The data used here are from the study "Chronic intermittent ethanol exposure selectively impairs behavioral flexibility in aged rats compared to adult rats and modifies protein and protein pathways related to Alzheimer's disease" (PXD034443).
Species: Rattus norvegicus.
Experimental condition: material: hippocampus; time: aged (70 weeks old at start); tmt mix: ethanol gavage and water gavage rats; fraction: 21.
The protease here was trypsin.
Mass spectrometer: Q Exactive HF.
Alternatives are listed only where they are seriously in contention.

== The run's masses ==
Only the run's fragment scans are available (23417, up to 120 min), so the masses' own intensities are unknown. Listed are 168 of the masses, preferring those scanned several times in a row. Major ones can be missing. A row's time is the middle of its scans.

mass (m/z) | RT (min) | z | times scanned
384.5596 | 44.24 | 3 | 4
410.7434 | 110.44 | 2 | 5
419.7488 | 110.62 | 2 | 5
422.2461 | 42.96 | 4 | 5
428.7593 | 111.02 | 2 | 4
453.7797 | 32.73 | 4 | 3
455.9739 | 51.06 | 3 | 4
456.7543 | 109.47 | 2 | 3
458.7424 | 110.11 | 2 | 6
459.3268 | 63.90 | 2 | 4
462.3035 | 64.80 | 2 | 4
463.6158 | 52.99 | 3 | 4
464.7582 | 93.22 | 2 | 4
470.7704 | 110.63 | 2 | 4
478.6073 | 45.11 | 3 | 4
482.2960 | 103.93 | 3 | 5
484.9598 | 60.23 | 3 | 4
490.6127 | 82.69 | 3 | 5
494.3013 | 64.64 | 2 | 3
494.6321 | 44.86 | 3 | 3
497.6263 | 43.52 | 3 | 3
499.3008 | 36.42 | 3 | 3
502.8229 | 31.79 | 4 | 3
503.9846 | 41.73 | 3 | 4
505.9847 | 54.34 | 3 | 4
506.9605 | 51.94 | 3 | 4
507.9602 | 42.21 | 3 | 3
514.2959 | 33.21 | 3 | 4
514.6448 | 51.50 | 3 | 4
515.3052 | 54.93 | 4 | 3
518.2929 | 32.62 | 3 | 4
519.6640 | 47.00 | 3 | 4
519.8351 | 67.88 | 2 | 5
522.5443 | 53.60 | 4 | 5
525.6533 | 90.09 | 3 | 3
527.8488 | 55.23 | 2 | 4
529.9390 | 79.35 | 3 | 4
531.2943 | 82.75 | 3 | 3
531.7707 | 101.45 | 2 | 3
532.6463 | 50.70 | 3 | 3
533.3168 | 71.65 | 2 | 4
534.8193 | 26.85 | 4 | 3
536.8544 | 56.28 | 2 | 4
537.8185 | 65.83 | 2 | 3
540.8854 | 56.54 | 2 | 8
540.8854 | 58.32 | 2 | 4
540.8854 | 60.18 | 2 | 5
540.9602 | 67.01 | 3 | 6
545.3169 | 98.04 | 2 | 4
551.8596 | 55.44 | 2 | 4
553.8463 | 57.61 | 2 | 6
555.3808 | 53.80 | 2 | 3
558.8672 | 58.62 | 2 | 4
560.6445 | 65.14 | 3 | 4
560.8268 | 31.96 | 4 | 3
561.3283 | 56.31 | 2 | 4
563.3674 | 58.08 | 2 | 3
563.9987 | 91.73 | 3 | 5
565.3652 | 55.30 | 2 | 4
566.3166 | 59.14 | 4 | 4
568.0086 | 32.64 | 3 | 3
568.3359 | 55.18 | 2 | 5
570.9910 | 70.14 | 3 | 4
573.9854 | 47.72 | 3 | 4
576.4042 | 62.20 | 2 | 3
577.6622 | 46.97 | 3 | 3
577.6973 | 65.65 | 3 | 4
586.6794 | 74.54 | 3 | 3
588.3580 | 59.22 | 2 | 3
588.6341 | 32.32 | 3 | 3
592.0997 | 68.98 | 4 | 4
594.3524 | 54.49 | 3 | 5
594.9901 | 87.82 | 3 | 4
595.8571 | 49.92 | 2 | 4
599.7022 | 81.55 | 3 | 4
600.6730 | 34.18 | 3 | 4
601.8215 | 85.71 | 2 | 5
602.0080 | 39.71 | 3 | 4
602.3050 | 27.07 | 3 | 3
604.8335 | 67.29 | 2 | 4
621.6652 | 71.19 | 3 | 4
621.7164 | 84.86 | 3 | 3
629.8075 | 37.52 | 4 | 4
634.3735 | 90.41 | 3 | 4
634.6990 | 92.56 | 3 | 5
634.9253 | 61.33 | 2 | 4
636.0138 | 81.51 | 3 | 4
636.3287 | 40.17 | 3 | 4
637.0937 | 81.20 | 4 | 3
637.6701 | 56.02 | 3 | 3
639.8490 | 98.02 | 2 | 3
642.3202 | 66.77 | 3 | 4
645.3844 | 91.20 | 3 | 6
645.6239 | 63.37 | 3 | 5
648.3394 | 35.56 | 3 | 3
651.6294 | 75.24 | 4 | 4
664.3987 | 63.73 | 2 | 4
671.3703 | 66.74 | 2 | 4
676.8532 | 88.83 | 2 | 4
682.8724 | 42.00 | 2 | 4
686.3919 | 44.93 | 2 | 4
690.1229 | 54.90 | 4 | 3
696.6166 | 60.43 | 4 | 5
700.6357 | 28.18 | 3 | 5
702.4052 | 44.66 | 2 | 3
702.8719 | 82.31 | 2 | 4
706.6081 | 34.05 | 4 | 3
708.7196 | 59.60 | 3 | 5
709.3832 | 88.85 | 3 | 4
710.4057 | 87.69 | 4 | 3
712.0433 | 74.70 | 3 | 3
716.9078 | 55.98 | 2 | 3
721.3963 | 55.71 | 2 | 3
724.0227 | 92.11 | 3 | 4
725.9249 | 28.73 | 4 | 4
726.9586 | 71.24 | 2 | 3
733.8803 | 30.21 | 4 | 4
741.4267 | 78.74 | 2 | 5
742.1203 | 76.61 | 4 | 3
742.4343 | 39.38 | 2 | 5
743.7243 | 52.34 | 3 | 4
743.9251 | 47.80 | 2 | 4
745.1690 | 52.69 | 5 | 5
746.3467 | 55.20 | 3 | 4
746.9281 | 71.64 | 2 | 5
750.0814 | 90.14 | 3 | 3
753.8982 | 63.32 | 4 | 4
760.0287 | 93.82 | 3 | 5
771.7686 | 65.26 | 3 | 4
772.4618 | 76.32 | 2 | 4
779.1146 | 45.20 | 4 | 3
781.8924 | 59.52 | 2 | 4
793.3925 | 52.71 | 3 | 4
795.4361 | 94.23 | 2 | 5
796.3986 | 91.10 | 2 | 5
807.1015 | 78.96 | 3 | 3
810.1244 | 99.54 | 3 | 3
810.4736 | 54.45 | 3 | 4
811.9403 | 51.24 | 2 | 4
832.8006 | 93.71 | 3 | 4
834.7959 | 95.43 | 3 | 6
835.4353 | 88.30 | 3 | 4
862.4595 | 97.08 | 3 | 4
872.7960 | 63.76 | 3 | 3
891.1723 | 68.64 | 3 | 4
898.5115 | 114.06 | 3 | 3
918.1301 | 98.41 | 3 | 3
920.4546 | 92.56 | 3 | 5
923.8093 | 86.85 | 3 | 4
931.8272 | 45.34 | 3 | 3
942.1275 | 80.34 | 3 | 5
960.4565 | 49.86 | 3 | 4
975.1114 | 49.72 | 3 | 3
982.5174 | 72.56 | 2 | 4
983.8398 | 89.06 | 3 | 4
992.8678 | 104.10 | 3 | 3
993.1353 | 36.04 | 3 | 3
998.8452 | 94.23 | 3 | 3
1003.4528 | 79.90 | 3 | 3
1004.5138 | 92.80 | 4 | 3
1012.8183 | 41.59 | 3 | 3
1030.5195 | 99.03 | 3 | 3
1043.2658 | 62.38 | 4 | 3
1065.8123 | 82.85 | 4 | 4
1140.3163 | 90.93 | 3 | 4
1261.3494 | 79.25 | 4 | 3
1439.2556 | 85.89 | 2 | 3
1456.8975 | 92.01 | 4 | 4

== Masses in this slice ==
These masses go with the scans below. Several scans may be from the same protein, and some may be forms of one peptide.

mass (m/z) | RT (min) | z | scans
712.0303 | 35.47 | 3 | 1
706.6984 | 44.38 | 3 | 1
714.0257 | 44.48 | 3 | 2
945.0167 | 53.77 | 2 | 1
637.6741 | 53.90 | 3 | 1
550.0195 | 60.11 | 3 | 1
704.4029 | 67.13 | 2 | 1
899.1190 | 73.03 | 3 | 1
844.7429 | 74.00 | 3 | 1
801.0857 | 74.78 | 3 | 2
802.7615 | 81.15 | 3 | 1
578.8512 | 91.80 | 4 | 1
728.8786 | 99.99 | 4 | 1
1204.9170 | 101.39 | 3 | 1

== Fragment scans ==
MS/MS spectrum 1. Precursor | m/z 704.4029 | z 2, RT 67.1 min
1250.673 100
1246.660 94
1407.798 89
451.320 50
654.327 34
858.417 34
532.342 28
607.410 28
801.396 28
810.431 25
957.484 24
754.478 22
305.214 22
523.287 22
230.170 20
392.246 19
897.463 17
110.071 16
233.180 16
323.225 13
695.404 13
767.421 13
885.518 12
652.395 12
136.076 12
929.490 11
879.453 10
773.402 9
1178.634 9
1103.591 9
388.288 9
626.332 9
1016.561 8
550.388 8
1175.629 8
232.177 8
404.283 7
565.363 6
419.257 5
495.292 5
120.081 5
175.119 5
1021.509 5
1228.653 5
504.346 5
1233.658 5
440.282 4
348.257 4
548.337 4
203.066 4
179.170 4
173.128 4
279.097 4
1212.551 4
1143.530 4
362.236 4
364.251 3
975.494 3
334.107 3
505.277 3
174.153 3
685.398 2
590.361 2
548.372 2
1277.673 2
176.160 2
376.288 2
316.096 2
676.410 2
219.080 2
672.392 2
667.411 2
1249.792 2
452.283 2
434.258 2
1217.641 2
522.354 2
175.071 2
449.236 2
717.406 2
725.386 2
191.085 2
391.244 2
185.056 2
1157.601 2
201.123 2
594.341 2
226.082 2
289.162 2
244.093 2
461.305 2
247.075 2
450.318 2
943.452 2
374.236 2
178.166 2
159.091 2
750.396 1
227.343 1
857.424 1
Top hit: [+304.2071]-SMMFGVK[+304.2071]
Est. probability: 99%
Source protein: Kinase suppressor of ras 1 (Ksr1, A0A8I6AAT0)
Explained peaks: prec at 1407.798, y(1) at 451.320, b(3) at 654.327, b(5) at 858.417, y(3) at 607.410, b(4) at 801.396, b(6) at 957.484, y(4) at 754.478, whole tag at 305.214, b(2) at 523.287, b(1) at 392.246, prec-H2O++ at 695.404, y(5) at 885.518, a(6) at 929.490, a(4) at 773.402, a(3) at 626.332, y(6) at 1016.561, y(2) at 550.388, a(2) at 495.292, imm(F) at 120.081, a(1) at 364.251, b(2)-H2O at 505.277

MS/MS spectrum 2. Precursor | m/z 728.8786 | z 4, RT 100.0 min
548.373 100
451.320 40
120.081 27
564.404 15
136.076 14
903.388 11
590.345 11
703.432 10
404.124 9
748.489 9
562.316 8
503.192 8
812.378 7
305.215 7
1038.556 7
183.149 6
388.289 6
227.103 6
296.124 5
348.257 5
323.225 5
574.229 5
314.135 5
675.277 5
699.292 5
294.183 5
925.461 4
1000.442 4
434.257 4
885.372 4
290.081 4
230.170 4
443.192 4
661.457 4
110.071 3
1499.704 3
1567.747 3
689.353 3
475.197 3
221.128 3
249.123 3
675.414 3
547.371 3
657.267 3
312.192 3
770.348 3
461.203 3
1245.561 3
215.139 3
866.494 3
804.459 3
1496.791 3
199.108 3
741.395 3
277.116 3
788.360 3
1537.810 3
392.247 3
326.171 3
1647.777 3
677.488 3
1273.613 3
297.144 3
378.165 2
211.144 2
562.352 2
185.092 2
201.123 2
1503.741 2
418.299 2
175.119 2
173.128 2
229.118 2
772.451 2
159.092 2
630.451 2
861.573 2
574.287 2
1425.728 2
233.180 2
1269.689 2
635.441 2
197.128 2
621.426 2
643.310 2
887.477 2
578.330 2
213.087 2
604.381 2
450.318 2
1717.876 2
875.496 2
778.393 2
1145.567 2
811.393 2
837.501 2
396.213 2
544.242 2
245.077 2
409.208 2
Top hit: C[+57.0215]ENVATLDPITFETPESFISLPK[+304.2071]
Est. probability: 99%
Source protein: Neurexin-1 (Nrxn1, Q63372)
Explained peaks: y(2) at 548.373, y(1) at 451.320, imm(F) at 120.081, b(8) at 903.388, b(3) at 404.124, y(4) at 748.489, b(4) at 503.192, whole tag at 305.215, int PI-CO at 183.149, int PE at 227.103, int PES-H2O at 296.124, b(5) at 574.229, int PES at 314.135, b(6) at 675.277, int PIT-H2O at 294.183, b(9) at 1000.442, b(8)-H2O at 885.372, b(2) at 290.081, y(3) at 661.457, int PITFET at 689.353, a(4) at 475.197, int TF-CO at 221.128, int TF at 249.123, b(6)-H2O at 657.267, int PIT at 312.192, b(7)-H2O at 770.348, int PESF at 461.203, int TL at 215.139, int TP at 199.108, int FE at 277.116, b(7) at 788.360, int LDP at 326.171, int TFE at 378.165, int PI at 211.144, int DP-CO at 185.092, int IS at 201.123, int IS-CO at 173.128, int LD at 229.118, y(5) at 861.573, int PESFI at 574.287, int TL-H2O at 197.128, int DP at 213.087

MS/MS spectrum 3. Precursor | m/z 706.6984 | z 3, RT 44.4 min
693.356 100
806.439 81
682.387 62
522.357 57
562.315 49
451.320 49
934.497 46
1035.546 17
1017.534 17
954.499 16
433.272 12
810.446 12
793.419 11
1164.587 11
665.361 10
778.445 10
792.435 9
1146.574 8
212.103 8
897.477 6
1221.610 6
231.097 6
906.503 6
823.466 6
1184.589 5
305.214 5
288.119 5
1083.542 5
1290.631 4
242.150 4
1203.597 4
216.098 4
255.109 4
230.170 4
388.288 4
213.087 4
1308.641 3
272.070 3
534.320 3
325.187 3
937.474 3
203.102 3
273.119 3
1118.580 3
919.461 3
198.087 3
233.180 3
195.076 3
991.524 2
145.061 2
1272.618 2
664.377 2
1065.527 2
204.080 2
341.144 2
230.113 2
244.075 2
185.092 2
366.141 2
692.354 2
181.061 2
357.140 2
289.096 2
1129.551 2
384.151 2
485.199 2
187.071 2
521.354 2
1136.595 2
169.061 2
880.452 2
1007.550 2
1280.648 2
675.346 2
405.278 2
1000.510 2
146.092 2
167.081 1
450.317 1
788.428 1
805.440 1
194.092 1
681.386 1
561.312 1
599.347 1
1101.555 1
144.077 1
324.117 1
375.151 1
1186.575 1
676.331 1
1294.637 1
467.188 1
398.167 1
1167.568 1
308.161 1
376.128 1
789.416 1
Top hit: [+304.2071]-QEMLQTEGSQC[+57.0215]AK[+304.2071]
Est. probability: 99%
Source protein: V-type proton ATPase subunit H (Atp6v1h, A0A8I5ZWI2)
Explained peaks: b(3) at 693.356, b(4) at 806.439, y(3) at 682.387, y(2) at 522.357, b(2) at 562.315, y(1) at 451.320, b(5) at 934.497, b(6) at 1035.546, b(6)-H2O at 1017.534, y(6) at 954.499, b(1) at 433.272, y(4) at 810.446, y(4)-NH3 at 793.419, b(7) at 1164.587, a(3) at 665.361, a(4) at 778.445, y(4)-H2O at 792.435, b(7)-H2O at 1146.574, int QT-H2O at 212.103, y(5) at 897.477, b(8) at 1221.610, int TE at 231.097, a(5) at 906.503, y(8) at 1184.589, whole tag at 305.214, int TEG at 288.119, y(7) at 1083.542, b(9)-H2O at 1290.631, int LQ at 242.150, b(8)-H2O at 1203.597, int SQ at 216.098, int GSQ-H2O at 255.109, int TE-H2O at 213.087, b(9) at 1308.641, a(2) at 534.320, y(6)-NH3 at 937.474, int TE-CO at 203.102, int GSQ at 273.119, int SQ-H2O at 198.087, int GS at 145.061, y(3)-H2O at 664.377, y(7)-H2O at 1065.527, int QT at 230.113, int QC[+57.0215] at 289.096, int EG at 187.071, a(7) at 1136.595, int EG-H2O at 169.061, y(5)-NH3 at 880.452, a(6) at 1007.550, a(9) at 1280.648, b(3)-H2O at 675.346, a(1) at 405.278, b(4)-H2O at 788.428, int TEGS at 375.151, b(3)-NH3 at 676.331, y(9)-H2O at 1294.637, y(8)-NH3 at 1167.568, int SQC[+57.0215] at 376.128, b(4)-NH3 at 789.416

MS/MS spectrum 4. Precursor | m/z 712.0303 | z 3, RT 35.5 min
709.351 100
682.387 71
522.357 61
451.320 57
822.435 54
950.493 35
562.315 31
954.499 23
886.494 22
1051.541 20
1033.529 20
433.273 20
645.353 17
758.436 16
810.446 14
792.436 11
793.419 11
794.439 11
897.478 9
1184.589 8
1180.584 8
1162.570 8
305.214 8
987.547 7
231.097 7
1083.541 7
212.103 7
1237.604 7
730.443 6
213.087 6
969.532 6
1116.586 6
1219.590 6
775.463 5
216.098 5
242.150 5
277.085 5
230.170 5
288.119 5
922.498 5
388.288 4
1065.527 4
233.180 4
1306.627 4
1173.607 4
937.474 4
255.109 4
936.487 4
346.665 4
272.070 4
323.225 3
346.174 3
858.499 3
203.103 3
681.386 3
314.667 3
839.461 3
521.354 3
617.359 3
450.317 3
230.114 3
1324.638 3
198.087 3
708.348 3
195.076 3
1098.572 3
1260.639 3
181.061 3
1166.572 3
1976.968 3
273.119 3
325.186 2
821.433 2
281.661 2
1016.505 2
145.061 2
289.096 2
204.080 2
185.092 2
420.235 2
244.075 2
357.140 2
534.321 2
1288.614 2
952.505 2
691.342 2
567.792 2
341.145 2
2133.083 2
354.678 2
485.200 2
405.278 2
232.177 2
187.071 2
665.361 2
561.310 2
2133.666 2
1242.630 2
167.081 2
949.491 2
Compared with scan 3, the neutral mass is about 16.00 Da heavier. Shared peaks include scan 3's y(1), y(2), y(3), y(4), y(5), y(6), y(7) and y(8). Moved by the same mass: that scan's b(3) to 709.351, b(4) to 822.435, b(5) to 950.493, b(6) to 1051.541, b(7) to 1180.584.
Top hit: [+304.2071]-QEM[+15.9949]LQTEGSQC[+57.0215]AK[+304.2071]
Est. probability: 99%
Source protein: V-type proton ATPase subunit H (Atp6v1h, A0A8I5ZWI2)
Explained peaks: b(3) at 709.351, y(3) at 682.387, y(2) at 522.357, y(1) at 451.320, b(4) at 822.435, b(5) at 950.493, b(2) at 562.315, y(6) at 954.499, b(5)-CH4SO at 886.494, b(6) at 1051.541, b(6)-H2O at 1033.529, b(1) at 433.273, b(3)-CH4SO at 645.353, b(4)-CH4SO at 758.436, y(4) at 810.446, y(4)-H2O at 792.436, y(4)-NH3 at 793.419, a(4) at 794.439, y(5) at 897.478, y(8) at 1184.589, b(7) at 1180.584, b(7)-H2O at 1162.570, whole tag at 305.214, b(6)-CH4SO at 987.547, int TE at 231.097, y(7) at 1083.541, int QT-H2O at 212.103, b(8) at 1237.604, int TE-H2O at 213.087, b(7)-CH4SO at 1116.586, b(8)-H2O at 1219.590, int SQ at 216.098, int LQ at 242.150, int EM[+15.9949] at 277.085, int TEG at 288.119, a(5) at 922.498, y(7)-H2O at 1065.527, b(9)-H2O at 1306.627, b(8)-CH4SO at 1173.607, y(6)-NH3 at 937.474, int GSQ-H2O at 255.109, y(6)-H2O at 936.487, int TE-CO at 203.103, int QT at 230.114, b(9) at 1324.638, int SQ-H2O at 198.087, b(9)-CH4SO at 1260.639, y(8)-H2O at 1166.572, int GSQ at 273.119, int GS at 145.061, int QC[+57.0215] at 289.096, a(2) at 534.321, b(3)-H2O at 691.342, a(1) at 405.278, int EG at 187.071, y(3)-NH3 at 665.361

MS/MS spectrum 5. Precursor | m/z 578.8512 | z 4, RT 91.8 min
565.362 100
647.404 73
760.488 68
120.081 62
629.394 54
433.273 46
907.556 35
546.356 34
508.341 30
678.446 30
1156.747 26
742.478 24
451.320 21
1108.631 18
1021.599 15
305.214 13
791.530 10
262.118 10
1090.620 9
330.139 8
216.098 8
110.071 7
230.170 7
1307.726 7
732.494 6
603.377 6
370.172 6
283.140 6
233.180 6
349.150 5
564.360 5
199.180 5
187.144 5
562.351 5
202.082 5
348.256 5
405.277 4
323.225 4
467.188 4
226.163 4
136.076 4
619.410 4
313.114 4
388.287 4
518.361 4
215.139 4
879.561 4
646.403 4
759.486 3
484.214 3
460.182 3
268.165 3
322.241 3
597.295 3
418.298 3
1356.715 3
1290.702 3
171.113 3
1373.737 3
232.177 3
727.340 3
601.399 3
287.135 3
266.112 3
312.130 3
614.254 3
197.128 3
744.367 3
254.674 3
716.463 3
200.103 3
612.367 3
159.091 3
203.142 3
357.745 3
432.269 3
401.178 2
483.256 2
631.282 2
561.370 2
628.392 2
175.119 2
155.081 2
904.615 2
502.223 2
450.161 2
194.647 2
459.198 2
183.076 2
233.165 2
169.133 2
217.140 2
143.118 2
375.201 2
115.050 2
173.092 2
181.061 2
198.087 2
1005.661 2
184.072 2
Top hit: [+304.2071]-QLTIFNSQATIIIGGK[+304.2071]
Est. probability: 99%
Source protein: Neurexin-1 (Nrxn1, Q63372)
Explained peaks: y(3) at 565.362, b(3) at 647.404, b(4) at 760.488, imm(F) at 120.081, b(3)-H2O at 629.394, b(1) at 433.273, b(5) at 907.556, b(2) at 546.356, y(2) at 508.341, y(4) at 678.446, b(4)-H2O at 742.478, y(1) at 451.320, b(7) at 1108.631, b(6) at 1021.599, whole tag at 305.214, y(5) at 791.530, int FN at 262.118, b(7)-H2O at 1090.620, int NSQ at 330.139, int SQ at 216.098, b(9) at 1307.726, a(4) at 732.494, int FNS at 349.150, int LT-CO at 187.144, int NS at 202.082, a(1) at 405.277, y(1)++ at 226.163, a(3) at 619.410, a(2) at 518.361, int LT at 215.139, a(5) at 879.561, y(10)++ at 646.403, b(9)-NH3 at 1290.702, int IG at 171.113, int SQA at 287.135, int NSQ-H2O at 312.130, int LT-H2O at 197.128, y(2)++ at 254.674, int QA at 200.103, int NSQA at 401.178, int AT-H2O at 155.081, y(6) at 904.615, int IG-CO at 143.118, int IFN at 375.201, int GG at 115.050, int AT at 173.092, int SQ-H2O at 198.087, y(7) at 1005.661, int NS-H2O at 184.072

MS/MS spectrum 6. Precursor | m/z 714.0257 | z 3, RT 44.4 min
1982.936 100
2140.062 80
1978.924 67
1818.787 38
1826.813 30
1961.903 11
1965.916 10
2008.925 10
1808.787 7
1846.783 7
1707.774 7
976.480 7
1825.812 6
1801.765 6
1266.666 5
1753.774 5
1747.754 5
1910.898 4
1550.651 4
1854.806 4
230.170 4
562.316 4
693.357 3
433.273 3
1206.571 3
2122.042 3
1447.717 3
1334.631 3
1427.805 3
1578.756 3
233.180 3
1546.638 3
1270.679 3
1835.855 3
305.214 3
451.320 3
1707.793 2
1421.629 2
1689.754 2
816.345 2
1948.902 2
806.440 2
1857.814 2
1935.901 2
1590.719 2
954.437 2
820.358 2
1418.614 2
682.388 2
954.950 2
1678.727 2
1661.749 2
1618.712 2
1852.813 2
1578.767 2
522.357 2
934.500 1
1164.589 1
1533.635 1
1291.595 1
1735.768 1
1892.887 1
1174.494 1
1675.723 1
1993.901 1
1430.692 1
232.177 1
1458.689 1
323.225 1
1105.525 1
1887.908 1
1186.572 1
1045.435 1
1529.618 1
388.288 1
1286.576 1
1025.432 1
Top hit: [+304.2071]-QEMLQTEGSQC[+57.0215]AK[+304.2071] and a sodium ion in place of a proton (+21.982 Da), position not fixed by the fragments
Est. probability: 40%
Source protein: V-type proton ATPase subunit H (Atp6v1h, A0A8I5ZWI2), if the peptide is right
Explained peaks: prec at 2140.062, b(2) at 562.316, b(3) at 693.357, b(1) at 433.273, y(8) at 1206.571, y(10) at 1447.717, y(9) at 1334.631, y(11) at 1578.756, whole tag at 305.214, y(1) at 451.320, y(12) at 1707.793, b(12) at 1689.754, b(4) at 806.440, a(11) at 1590.719, y(3) at 682.388, a(12) at 1661.749, b(11) at 1618.712, y(2) at 522.357, b(5) at 934.500, y(10)-NH3 at 1430.692, b(10) at 1458.689, y(7) at 1105.525, b(7) at 1186.572

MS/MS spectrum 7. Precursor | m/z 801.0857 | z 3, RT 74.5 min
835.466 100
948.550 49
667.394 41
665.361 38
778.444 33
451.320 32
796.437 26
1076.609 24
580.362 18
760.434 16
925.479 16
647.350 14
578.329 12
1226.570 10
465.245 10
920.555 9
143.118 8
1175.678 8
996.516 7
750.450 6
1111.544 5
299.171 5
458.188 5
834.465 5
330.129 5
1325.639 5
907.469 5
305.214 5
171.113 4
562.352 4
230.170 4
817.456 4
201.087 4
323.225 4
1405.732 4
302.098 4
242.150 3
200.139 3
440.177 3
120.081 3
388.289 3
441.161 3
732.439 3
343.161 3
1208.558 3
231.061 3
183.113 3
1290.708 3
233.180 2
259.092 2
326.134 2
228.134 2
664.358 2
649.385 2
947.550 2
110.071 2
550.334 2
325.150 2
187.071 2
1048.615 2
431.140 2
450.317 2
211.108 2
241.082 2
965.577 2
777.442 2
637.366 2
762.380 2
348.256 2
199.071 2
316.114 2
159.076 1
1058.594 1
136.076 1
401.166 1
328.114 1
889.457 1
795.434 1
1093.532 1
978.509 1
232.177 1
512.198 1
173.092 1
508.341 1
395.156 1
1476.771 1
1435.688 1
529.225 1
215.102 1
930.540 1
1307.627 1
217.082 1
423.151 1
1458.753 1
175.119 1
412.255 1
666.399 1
Top hit: [+304.2071]-C[+57.0215]LSIGIQVDDAEESEK[+304.2071]
Est. probability: 99%
Source protein: Disks large-associated protein 1 (Dlgap1, P97836)
Explained peaks: b(5) at 835.466, b(6) at 948.550, y(3) at 667.394, b(3) at 665.361, b(4) at 778.444, y(1) at 451.320, y(4) at 796.437, b(7) at 1076.609, y(2) at 580.362, b(4)-H2O at 760.434, y(5) at 925.479, b(3)-H2O at 647.350, b(2) at 578.329, y(8) at 1226.570, b(1) at 465.245, a(6) at 920.555, int IG-CO at 143.118, b(8) at 1175.678, y(6) at 996.516, a(4) at 750.450, y(7) at 1111.544, int GIQ at 299.171, int QVDD at 458.188, int VDD at 330.129, y(9) at 1325.639, y(5)-H2O at 907.469, whole tag at 305.214, int IG at 171.113, y(2)-H2O at 562.352, b(5)-H2O at 817.456, int AE at 201.087, b(10) at 1405.732, int DDA at 302.098, int IQ at 242.150, int QV-CO at 200.139, int QVD at 343.161, y(8)-H2O at 1208.558, int DD at 231.061, b(9) at 1290.708, int EE at 259.092, int QV at 228.134, y(3)-H2O at 649.385, a(2) at 550.334, int DA at 187.071, a(7) at 1048.615, int DDAE at 431.140, int EE-H2O at 241.082, a(3) at 637.366, int ES-H2O at 199.071, int DAE at 316.114, int DA-CO at 159.076, b(7)-H2O at 1058.594, int VDDA at 401.166, y(7)-H2O at 1093.532, y(6)-H2O at 978.509, int AE-CO at 173.092, b(11) at 1476.771, y(10)-H2O at 1435.688, int VD at 215.102, b(6)-H2O at 930.540, y(9)-H2O at 1307.627, int ES at 217.082, b(11)-H2O at 1458.753, int IGIQ at 412.255

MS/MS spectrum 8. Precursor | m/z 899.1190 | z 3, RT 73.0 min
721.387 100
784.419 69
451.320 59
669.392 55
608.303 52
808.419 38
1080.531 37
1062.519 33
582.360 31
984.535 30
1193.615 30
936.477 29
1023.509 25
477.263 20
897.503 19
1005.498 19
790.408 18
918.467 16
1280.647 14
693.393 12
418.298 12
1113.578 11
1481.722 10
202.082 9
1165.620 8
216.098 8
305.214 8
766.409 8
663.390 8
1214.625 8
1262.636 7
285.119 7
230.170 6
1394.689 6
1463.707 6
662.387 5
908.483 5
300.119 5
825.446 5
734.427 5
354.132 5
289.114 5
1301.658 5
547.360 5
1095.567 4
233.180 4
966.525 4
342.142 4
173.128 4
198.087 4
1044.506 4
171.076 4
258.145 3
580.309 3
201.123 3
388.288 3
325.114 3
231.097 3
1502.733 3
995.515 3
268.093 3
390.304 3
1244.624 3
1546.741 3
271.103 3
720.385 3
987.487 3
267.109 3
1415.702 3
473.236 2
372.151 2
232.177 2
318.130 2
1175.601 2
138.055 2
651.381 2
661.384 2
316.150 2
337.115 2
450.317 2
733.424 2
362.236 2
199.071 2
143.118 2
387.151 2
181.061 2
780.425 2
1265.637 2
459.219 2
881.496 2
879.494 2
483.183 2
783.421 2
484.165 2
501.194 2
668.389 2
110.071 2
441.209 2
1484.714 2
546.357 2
Top hit: [+304.2071]-GDMISQSGLSNSTESLDSMK[+304.2071]
Est. probability: 99%
Source protein: Disks large-associated protein 1 (Dlgap1, P97836)
Explained peaks: b(4) at 721.387, y(4) at 784.419, y(1) at 451.320, y(3) at 669.392, b(3) at 608.303, b(5) at 808.419, b(8) at 1080.531, b(8)-H2O at 1062.519, y(2) at 582.360, y(6) at 984.535, b(9) at 1193.615, b(6) at 936.477, b(7) at 1023.509, b(2) at 477.263, y(5) at 897.503, b(7)-H2O at 1005.498, b(5)-H2O at 790.408, b(6)-H2O at 918.467, b(10) at 1280.647, a(4) at 693.393, y(7) at 1113.578, b(12) at 1481.722, int SN at 202.082, a(9) at 1165.620, int SQ at 216.098, whole tag at 305.214, y(4)-H2O at 766.409, y(8) at 1214.625, b(10)-H2O at 1262.636, b(11) at 1394.689, b(12)-H2O at 1463.707, a(6) at 908.483, int STE-H2O at 300.119, int SNS at 289.114, y(9) at 1301.658, y(7)-H2O at 1095.567, y(6)-H2O at 966.525, int IS-CO at 173.128, int SQ-H2O at 198.087, int SGL at 258.145, a(3) at 580.309, int IS at 201.123, int TE at 231.097, y(11) at 1502.733, a(7) at 995.515, int SNS-H2O at 271.103, y(10) at 1415.702, int STE at 318.130, b(9)-H2O at 1175.601, y(3)-H2O at 651.381, int SLD at 316.150, b(1) at 362.236, a(5) at 780.425, y(5)-H2O at 879.494, y(11)-H2O at 1484.714

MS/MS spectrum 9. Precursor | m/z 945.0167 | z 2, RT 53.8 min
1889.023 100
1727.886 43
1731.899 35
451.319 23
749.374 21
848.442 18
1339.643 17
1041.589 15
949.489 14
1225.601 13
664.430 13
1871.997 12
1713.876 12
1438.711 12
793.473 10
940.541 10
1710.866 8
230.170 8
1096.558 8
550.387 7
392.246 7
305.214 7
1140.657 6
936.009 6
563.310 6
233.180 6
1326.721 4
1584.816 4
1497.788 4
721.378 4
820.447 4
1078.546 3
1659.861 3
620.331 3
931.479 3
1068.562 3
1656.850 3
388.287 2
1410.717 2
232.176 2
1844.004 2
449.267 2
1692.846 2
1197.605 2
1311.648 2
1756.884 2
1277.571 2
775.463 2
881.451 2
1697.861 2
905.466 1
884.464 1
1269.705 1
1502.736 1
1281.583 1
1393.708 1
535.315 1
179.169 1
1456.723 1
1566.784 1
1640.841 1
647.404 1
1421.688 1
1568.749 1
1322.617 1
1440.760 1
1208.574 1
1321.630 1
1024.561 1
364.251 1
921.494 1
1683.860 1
Top hit: [+304.2071]-SGNGEVTFENVK[+304.2071]
Est. probability: 99%
Source protein: Electrogenic aspartate/glutamate antiporter SLC25A12, mitochondrial (Slc25a12, F1LX07)
Explained peaks: prec at 1889.023, y(1) at 451.319, b(5) at 749.374, b(6) at 848.442, b(10) at 1339.643, y(6) at 1041.589, b(7) at 949.489, b(9) at 1225.601, y(3) at 664.430, b(11) at 1438.711, y(4) at 793.473, y(5) at 940.541, b(8) at 1096.558, y(2) at 550.387, b(1) at 392.246, whole tag at 305.214, y(7) at 1140.657, prec-H2O++ at 936.009, b(3) at 563.310, y(9) at 1326.721, y(11) at 1497.788, a(5) at 721.378, a(6) at 820.447, b(8)-H2O at 1078.546, b(4) at 620.331, b(7)-H2O at 931.479, a(8) at 1068.562, a(11) at 1410.717, b(2) at 449.267, a(9) at 1197.605, a(10) at 1311.648, y(4)-H2O at 775.463, y(8) at 1269.705, a(3) at 535.315, y(3)-NH3 at 647.404, b(11)-NH3 at 1421.688, b(10)-NH3 at 1322.617, y(10) at 1440.760, b(9)-NH3 at 1208.574, b(10)-H2O at 1321.630, y(6)-NH3 at 1024.561, a(1) at 364.251, a(7) at 921.494

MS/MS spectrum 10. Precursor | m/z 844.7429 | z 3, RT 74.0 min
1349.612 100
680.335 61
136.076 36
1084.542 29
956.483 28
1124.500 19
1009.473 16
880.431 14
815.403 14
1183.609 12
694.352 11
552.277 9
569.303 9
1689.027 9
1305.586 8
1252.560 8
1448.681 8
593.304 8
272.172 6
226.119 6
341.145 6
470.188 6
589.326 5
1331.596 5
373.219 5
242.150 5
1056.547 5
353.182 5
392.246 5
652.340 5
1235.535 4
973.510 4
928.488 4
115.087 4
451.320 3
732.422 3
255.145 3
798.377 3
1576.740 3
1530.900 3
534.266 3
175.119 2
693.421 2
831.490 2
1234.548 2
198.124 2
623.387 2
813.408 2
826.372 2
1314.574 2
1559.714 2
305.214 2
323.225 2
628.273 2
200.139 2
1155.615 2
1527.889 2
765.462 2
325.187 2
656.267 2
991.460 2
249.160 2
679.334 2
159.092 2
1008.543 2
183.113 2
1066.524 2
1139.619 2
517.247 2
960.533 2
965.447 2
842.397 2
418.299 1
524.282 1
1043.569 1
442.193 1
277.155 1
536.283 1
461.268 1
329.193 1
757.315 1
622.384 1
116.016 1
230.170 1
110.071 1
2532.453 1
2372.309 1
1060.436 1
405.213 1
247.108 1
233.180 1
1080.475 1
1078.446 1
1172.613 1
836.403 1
Top hit: [+304.2071]-SC[+57.0215]QYLQVPQDEWTGYTPR
Est. probability: 99%
Source protein: Disks large-associated protein 1 (Dlgap1, P97836)
Explained peaks: y(11) at 1349.612, b(3) at 680.335, imm(Y) at 136.076, b(6) at 1084.542, b(5) at 956.483, y(9) at 1124.500, y(8) at 1009.473, y(7) at 880.431, b(7) at 1183.609, y(6) at 694.352, b(2) at 552.277, y(10) at 1252.560, y(12) at 1448.681, y(5) at 593.304, y(2) at 272.172, int PQ at 226.119, int PQD at 341.145, int PQDE at 470.188, y(11)-H2O at 1331.596, y(3) at 373.219, int LQ at 242.150, a(6) at 1056.547, b(1) at 392.246, a(3) at 652.340, y(10)-NH3 at 1235.535, a(5) at 928.488, y(2)-NH3 at 255.145, y(13) at 1576.740, b(2)-H2O at 534.266, y(1) at 175.119, y(10)-H2O at 1234.548, int PQ-CO at 198.124, b(4)-NH3 at 826.372, y(13)-NH3 at 1559.714, whole tag at 305.214, a(7) at 1155.615, int QVP at 325.187, int PQDEW at 656.267, y(8)-H2O at 991.460, int YL-CO at 249.160, imm(W) at 159.092, b(6)-H2O at 1066.524, a(2) at 524.282, int YL at 277.155, y(4) at 536.283, int PQDEWT at 757.315, int QYL at 405.213, y(14)-H2O++ at 836.403

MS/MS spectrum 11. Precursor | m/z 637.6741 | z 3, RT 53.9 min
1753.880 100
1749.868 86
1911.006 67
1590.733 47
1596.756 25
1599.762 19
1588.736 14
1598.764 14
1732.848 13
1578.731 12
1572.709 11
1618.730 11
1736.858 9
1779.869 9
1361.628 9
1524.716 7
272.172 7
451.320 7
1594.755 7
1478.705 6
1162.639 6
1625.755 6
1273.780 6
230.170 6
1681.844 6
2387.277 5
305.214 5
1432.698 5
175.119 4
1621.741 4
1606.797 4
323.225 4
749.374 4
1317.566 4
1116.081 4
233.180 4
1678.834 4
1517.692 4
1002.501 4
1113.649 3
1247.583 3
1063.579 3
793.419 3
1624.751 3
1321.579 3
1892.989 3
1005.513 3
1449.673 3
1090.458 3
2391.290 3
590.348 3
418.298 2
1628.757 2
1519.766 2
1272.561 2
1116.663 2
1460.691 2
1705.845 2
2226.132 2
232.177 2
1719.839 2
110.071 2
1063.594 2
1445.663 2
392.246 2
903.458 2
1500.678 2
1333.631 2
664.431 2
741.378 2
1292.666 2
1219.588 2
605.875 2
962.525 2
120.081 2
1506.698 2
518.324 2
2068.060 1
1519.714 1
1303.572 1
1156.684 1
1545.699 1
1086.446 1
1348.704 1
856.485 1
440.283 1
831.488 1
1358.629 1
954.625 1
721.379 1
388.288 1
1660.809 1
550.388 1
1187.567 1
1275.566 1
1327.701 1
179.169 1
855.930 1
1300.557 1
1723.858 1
Top hit: [+304.2071]-SGNGEVTFENVK[+304.2071] and a sodium ion in place of a proton (+21.982 Da), position not fixed by the fragments
Est. probability: 40%
Source protein: Electrogenic aspartate/glutamate antiporter SLC25A12, mitochondrial (Slc25a12, F1LX07), if the peptide is right
Explained peaks: prec at 1911.006, b(10) at 1361.628, y(1) at 451.320, y(7) at 1162.639, whole tag at 305.214, a(11) at 1432.698, b(5) at 749.374, b(9) at 1247.583, y(6) at 1063.579, y(11) at 1519.766, b(11) at 1460.691, b(1) at 392.246, a(10) at 1333.631, y(3) at 664.431, a(9) at 1219.588, y(5) at 962.525, imm(F) at 120.081, y(9) at 1348.704, a(5) at 721.379, y(2) at 550.388

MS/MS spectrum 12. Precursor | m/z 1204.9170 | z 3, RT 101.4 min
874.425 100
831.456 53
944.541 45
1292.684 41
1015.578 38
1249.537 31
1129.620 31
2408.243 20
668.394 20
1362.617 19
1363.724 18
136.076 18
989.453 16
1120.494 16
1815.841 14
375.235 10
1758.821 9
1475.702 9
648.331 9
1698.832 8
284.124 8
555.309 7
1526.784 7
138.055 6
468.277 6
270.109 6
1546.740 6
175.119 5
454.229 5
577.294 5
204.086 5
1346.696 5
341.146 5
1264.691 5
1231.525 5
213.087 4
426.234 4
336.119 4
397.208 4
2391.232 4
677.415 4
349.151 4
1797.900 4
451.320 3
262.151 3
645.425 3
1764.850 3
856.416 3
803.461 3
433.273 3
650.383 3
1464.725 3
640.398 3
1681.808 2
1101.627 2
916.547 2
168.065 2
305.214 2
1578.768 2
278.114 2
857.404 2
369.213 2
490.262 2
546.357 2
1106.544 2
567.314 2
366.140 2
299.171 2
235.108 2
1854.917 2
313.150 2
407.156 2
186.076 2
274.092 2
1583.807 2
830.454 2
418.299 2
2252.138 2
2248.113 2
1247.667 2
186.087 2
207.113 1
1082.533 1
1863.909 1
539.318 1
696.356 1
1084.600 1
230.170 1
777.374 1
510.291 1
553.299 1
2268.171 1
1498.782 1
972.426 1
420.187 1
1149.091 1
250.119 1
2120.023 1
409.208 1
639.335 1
Top hit: [+304.2071]-YSIYIANYAYGDVGPDALIEMDPEASDLSR
Est. probability: 99%
Source protein: Cartilage acidic protein 1 (Crtac1, A0A096MJG4)
Explained peaks: y(8) at 874.425, b(4) at 831.456, b(5) at 944.541, b(8) at 1292.684, b(6) at 1015.578, y(11) at 1249.537, b(7) at 1129.620, b(3) at 668.394, y(12) at 1362.617, b(9) at 1363.724, imm(Y) at 136.076, y(9) at 989.453, y(10) at 1120.494, y(17) at 1815.841, y(3) at 375.235, y(16) at 1758.821, y(13) at 1475.702, y(6) at 648.331, b(12) at 1698.832, int PDA at 284.124, b(2) at 555.309, b(10) at 1526.784, b(1) at 468.277, int GPD at 270.109, y(14) at 1546.740, y(1) at 175.119, y(5) at 577.294, b(9)-NH3 at 1346.696, int GPDA at 341.146, a(8) at 1264.691, y(11)-H2O at 1231.525, int PD at 213.087, int YGD at 336.119, int PDAL at 397.208, int ANY at 349.151, b(13) at 1797.900, y(2) at 262.151, y(8)-H2O at 856.416, a(4) at 803.461, b(3)-H2O at 650.383, a(3) at 640.398, b(12)-NH3 at 1681.808, a(7) at 1101.627, a(5) at 916.547, whole tag at 305.214, int NY at 278.114, y(8)-NH3 at 857.404, y(4) at 490.262, int IAN at 299.171, int YA at 235.108, b(14) at 1854.917, int AYGD at 407.156, b(11) at 1583.807, int AN at 186.087, int YA-CO at 207.113, y(7) at 777.374, int PDALI at 510.291, a(10) at 1498.782, y(9)-NH3 at 972.426, int ANYA at 420.187, int NY-CO at 250.119, b(17)-H2O at 2120.023, int PDALIE at 639.335

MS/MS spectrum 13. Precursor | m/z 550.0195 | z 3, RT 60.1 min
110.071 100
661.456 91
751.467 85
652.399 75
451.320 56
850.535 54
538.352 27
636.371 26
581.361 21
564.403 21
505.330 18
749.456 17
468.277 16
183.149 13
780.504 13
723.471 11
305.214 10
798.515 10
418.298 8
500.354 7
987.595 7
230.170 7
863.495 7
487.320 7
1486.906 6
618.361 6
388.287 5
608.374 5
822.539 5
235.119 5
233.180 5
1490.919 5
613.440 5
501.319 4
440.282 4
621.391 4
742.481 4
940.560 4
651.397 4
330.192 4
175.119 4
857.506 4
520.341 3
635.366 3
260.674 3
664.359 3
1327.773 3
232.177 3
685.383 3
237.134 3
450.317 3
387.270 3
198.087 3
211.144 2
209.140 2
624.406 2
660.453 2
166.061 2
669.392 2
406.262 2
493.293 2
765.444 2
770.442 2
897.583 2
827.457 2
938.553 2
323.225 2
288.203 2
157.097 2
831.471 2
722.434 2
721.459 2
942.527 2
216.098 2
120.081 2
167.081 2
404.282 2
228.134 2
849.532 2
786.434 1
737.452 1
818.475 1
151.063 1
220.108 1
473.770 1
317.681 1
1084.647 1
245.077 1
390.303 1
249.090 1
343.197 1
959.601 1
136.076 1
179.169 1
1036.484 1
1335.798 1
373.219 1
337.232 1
Top hit: [+304.2071]-YLAVVHPIK[+304.2071]
Est. probability: 99%
Source protein: Somatostatin receptor type 2 (Sstr2, P30680)
Explained peaks: imm(H) at 110.071, y(3) at 661.456, b(4) at 751.467, b(3) at 652.399, y(1) at 451.320, b(5) at 850.535, b(2) at 581.361, y(2) at 564.403, b(1) at 468.277, int PI-CO at 183.149, y(4)-H2O at 780.504, a(4) at 723.471, whole tag at 305.214, y(4) at 798.515, b(6) at 987.595, a(5) at 822.539, int HP at 235.119, a(1) at 440.282, int VH at 237.134, int PI at 211.144, int VH-CO at 209.140, a(3) at 624.406, y(5) at 897.583, b(7) at 1084.647, a(6) at 959.601, imm(Y) at 136.076
Looks chimeric with: [+304.2071]-LSMINTM[+15.9949]SK[+304.2071]/3 at m/z 550.31, with b(2) at 505.330, y(2) at 538.352, b(3) at 636.371, y(3) at 685.383, b(4) at 749.456, y(4) at 786.434, b(5) at 863.495

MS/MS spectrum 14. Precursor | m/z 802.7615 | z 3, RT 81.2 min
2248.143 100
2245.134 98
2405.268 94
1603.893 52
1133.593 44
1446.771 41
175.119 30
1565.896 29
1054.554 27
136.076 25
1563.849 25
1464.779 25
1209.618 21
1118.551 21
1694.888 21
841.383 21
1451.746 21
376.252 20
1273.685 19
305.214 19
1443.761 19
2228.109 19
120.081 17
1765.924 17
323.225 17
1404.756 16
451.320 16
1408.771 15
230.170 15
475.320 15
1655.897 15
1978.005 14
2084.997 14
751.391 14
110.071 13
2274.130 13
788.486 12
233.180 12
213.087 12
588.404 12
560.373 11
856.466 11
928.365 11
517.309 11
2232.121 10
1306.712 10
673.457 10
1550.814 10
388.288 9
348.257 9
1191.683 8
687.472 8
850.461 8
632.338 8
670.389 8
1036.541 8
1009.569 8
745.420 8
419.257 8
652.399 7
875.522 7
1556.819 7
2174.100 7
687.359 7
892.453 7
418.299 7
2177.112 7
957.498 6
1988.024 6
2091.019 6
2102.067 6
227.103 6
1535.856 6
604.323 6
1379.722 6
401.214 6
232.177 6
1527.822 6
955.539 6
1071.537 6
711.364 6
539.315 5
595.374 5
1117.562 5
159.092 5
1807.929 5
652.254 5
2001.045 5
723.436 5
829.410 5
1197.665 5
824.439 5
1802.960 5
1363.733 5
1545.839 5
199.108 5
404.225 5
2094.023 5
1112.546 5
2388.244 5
Top hit: [+304.2071]-RAEQTFGDLEVWAVVPER
Est. probability: 90%
Source protein: Pre-mRNA processing factor 40 homolog B (Prpf40b, A0ABK0M0G0)
Explained peaks: y(1) at 175.119, b(8) at 1209.618, b(10) at 1451.746, whole tag at 305.214, imm(F) at 120.081, y(7) at 856.466, b(11) at 1550.814, y(6) at 670.389, y(3) at 401.214, y(8) at 955.539, imm(W) at 159.092, b(13) at 1807.929, y(10) at 1197.665

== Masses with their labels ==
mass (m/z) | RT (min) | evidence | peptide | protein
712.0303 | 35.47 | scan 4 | [+304.2071]-QEM[+15.9949]LQTEGSQC[+57.0215]AK[+304.2071] | Atp6v1h
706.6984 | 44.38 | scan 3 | [+304.2071]-QEMLQTEGSQC[+57.0215]AK[+304.2071] | Atp6v1h
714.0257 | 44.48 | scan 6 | [+304.2071]-QEMLQTEGSQC[+57.0215]AK[+304.2071] with a sodium ion in place of a proton (+21.982 Da) (unlocalised) (only a guess) | Atp6v1h, if the peptide is right
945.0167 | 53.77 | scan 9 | [+304.2071]-SGNGEVTFENVK[+304.2071] | Slc25a12
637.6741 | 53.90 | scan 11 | [+304.2071]-SGNGEVTFENVK[+304.2071] and a sodium ion in place of a proton (+21.982 Da), position not fixed by the fragments (only a guess) | Slc25a12, if the peptide is right
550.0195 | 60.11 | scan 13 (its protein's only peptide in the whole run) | [+304.2071]-YLAVVHPIK[+304.2071] | Sstr2 (rests on one peptide)
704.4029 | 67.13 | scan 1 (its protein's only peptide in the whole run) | [+304.2071]-SMMFGVK[+304.2071] | Ksr1 (rests on one peptide)
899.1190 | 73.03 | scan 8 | [+304.2071]-GDMISQSGLSNSTESLDSMK[+304.2071] | Dlgap1
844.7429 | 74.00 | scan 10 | [+304.2071]-SC[+57.0215]QYLQVPQDEWTGYTPR | Dlgap1
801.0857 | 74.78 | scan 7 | [+304.2071]-C[+57.0215]LSIGIQVDDAEESEK[+304.2071] | Dlgap1
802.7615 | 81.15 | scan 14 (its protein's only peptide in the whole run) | [+304.2071]-RAEQTFGDLEVWAVVPER | Prpf40b (rests on one peptide)
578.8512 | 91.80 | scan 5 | [+304.2071]-QLTIFNSQATIIIGGK[+304.2071] | Nrxn1
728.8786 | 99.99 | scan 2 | C[+57.0215]ENVATLDPITFETPESFISLPK[+304.2071] | Nrxn1
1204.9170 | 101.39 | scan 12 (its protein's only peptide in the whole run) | [+304.2071]-YSIYIANYAYGDVGPDALIEMDPEASDLSR | Crtac1 (rests on one peptide)

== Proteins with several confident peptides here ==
- Scans 2 and 5: 2 peptides of Neurexin-1 (Nrxn1, Q63372). These scans cover residues 496-518 and 1295-1310 of its 1530 residues.
- Scans 7, 8 and 10: 3 peptides of Disks large-associated protein 1 (Dlgap1, P97836). These scans cover residues 320-337, 594-613 and 664-679 of its 992 residues.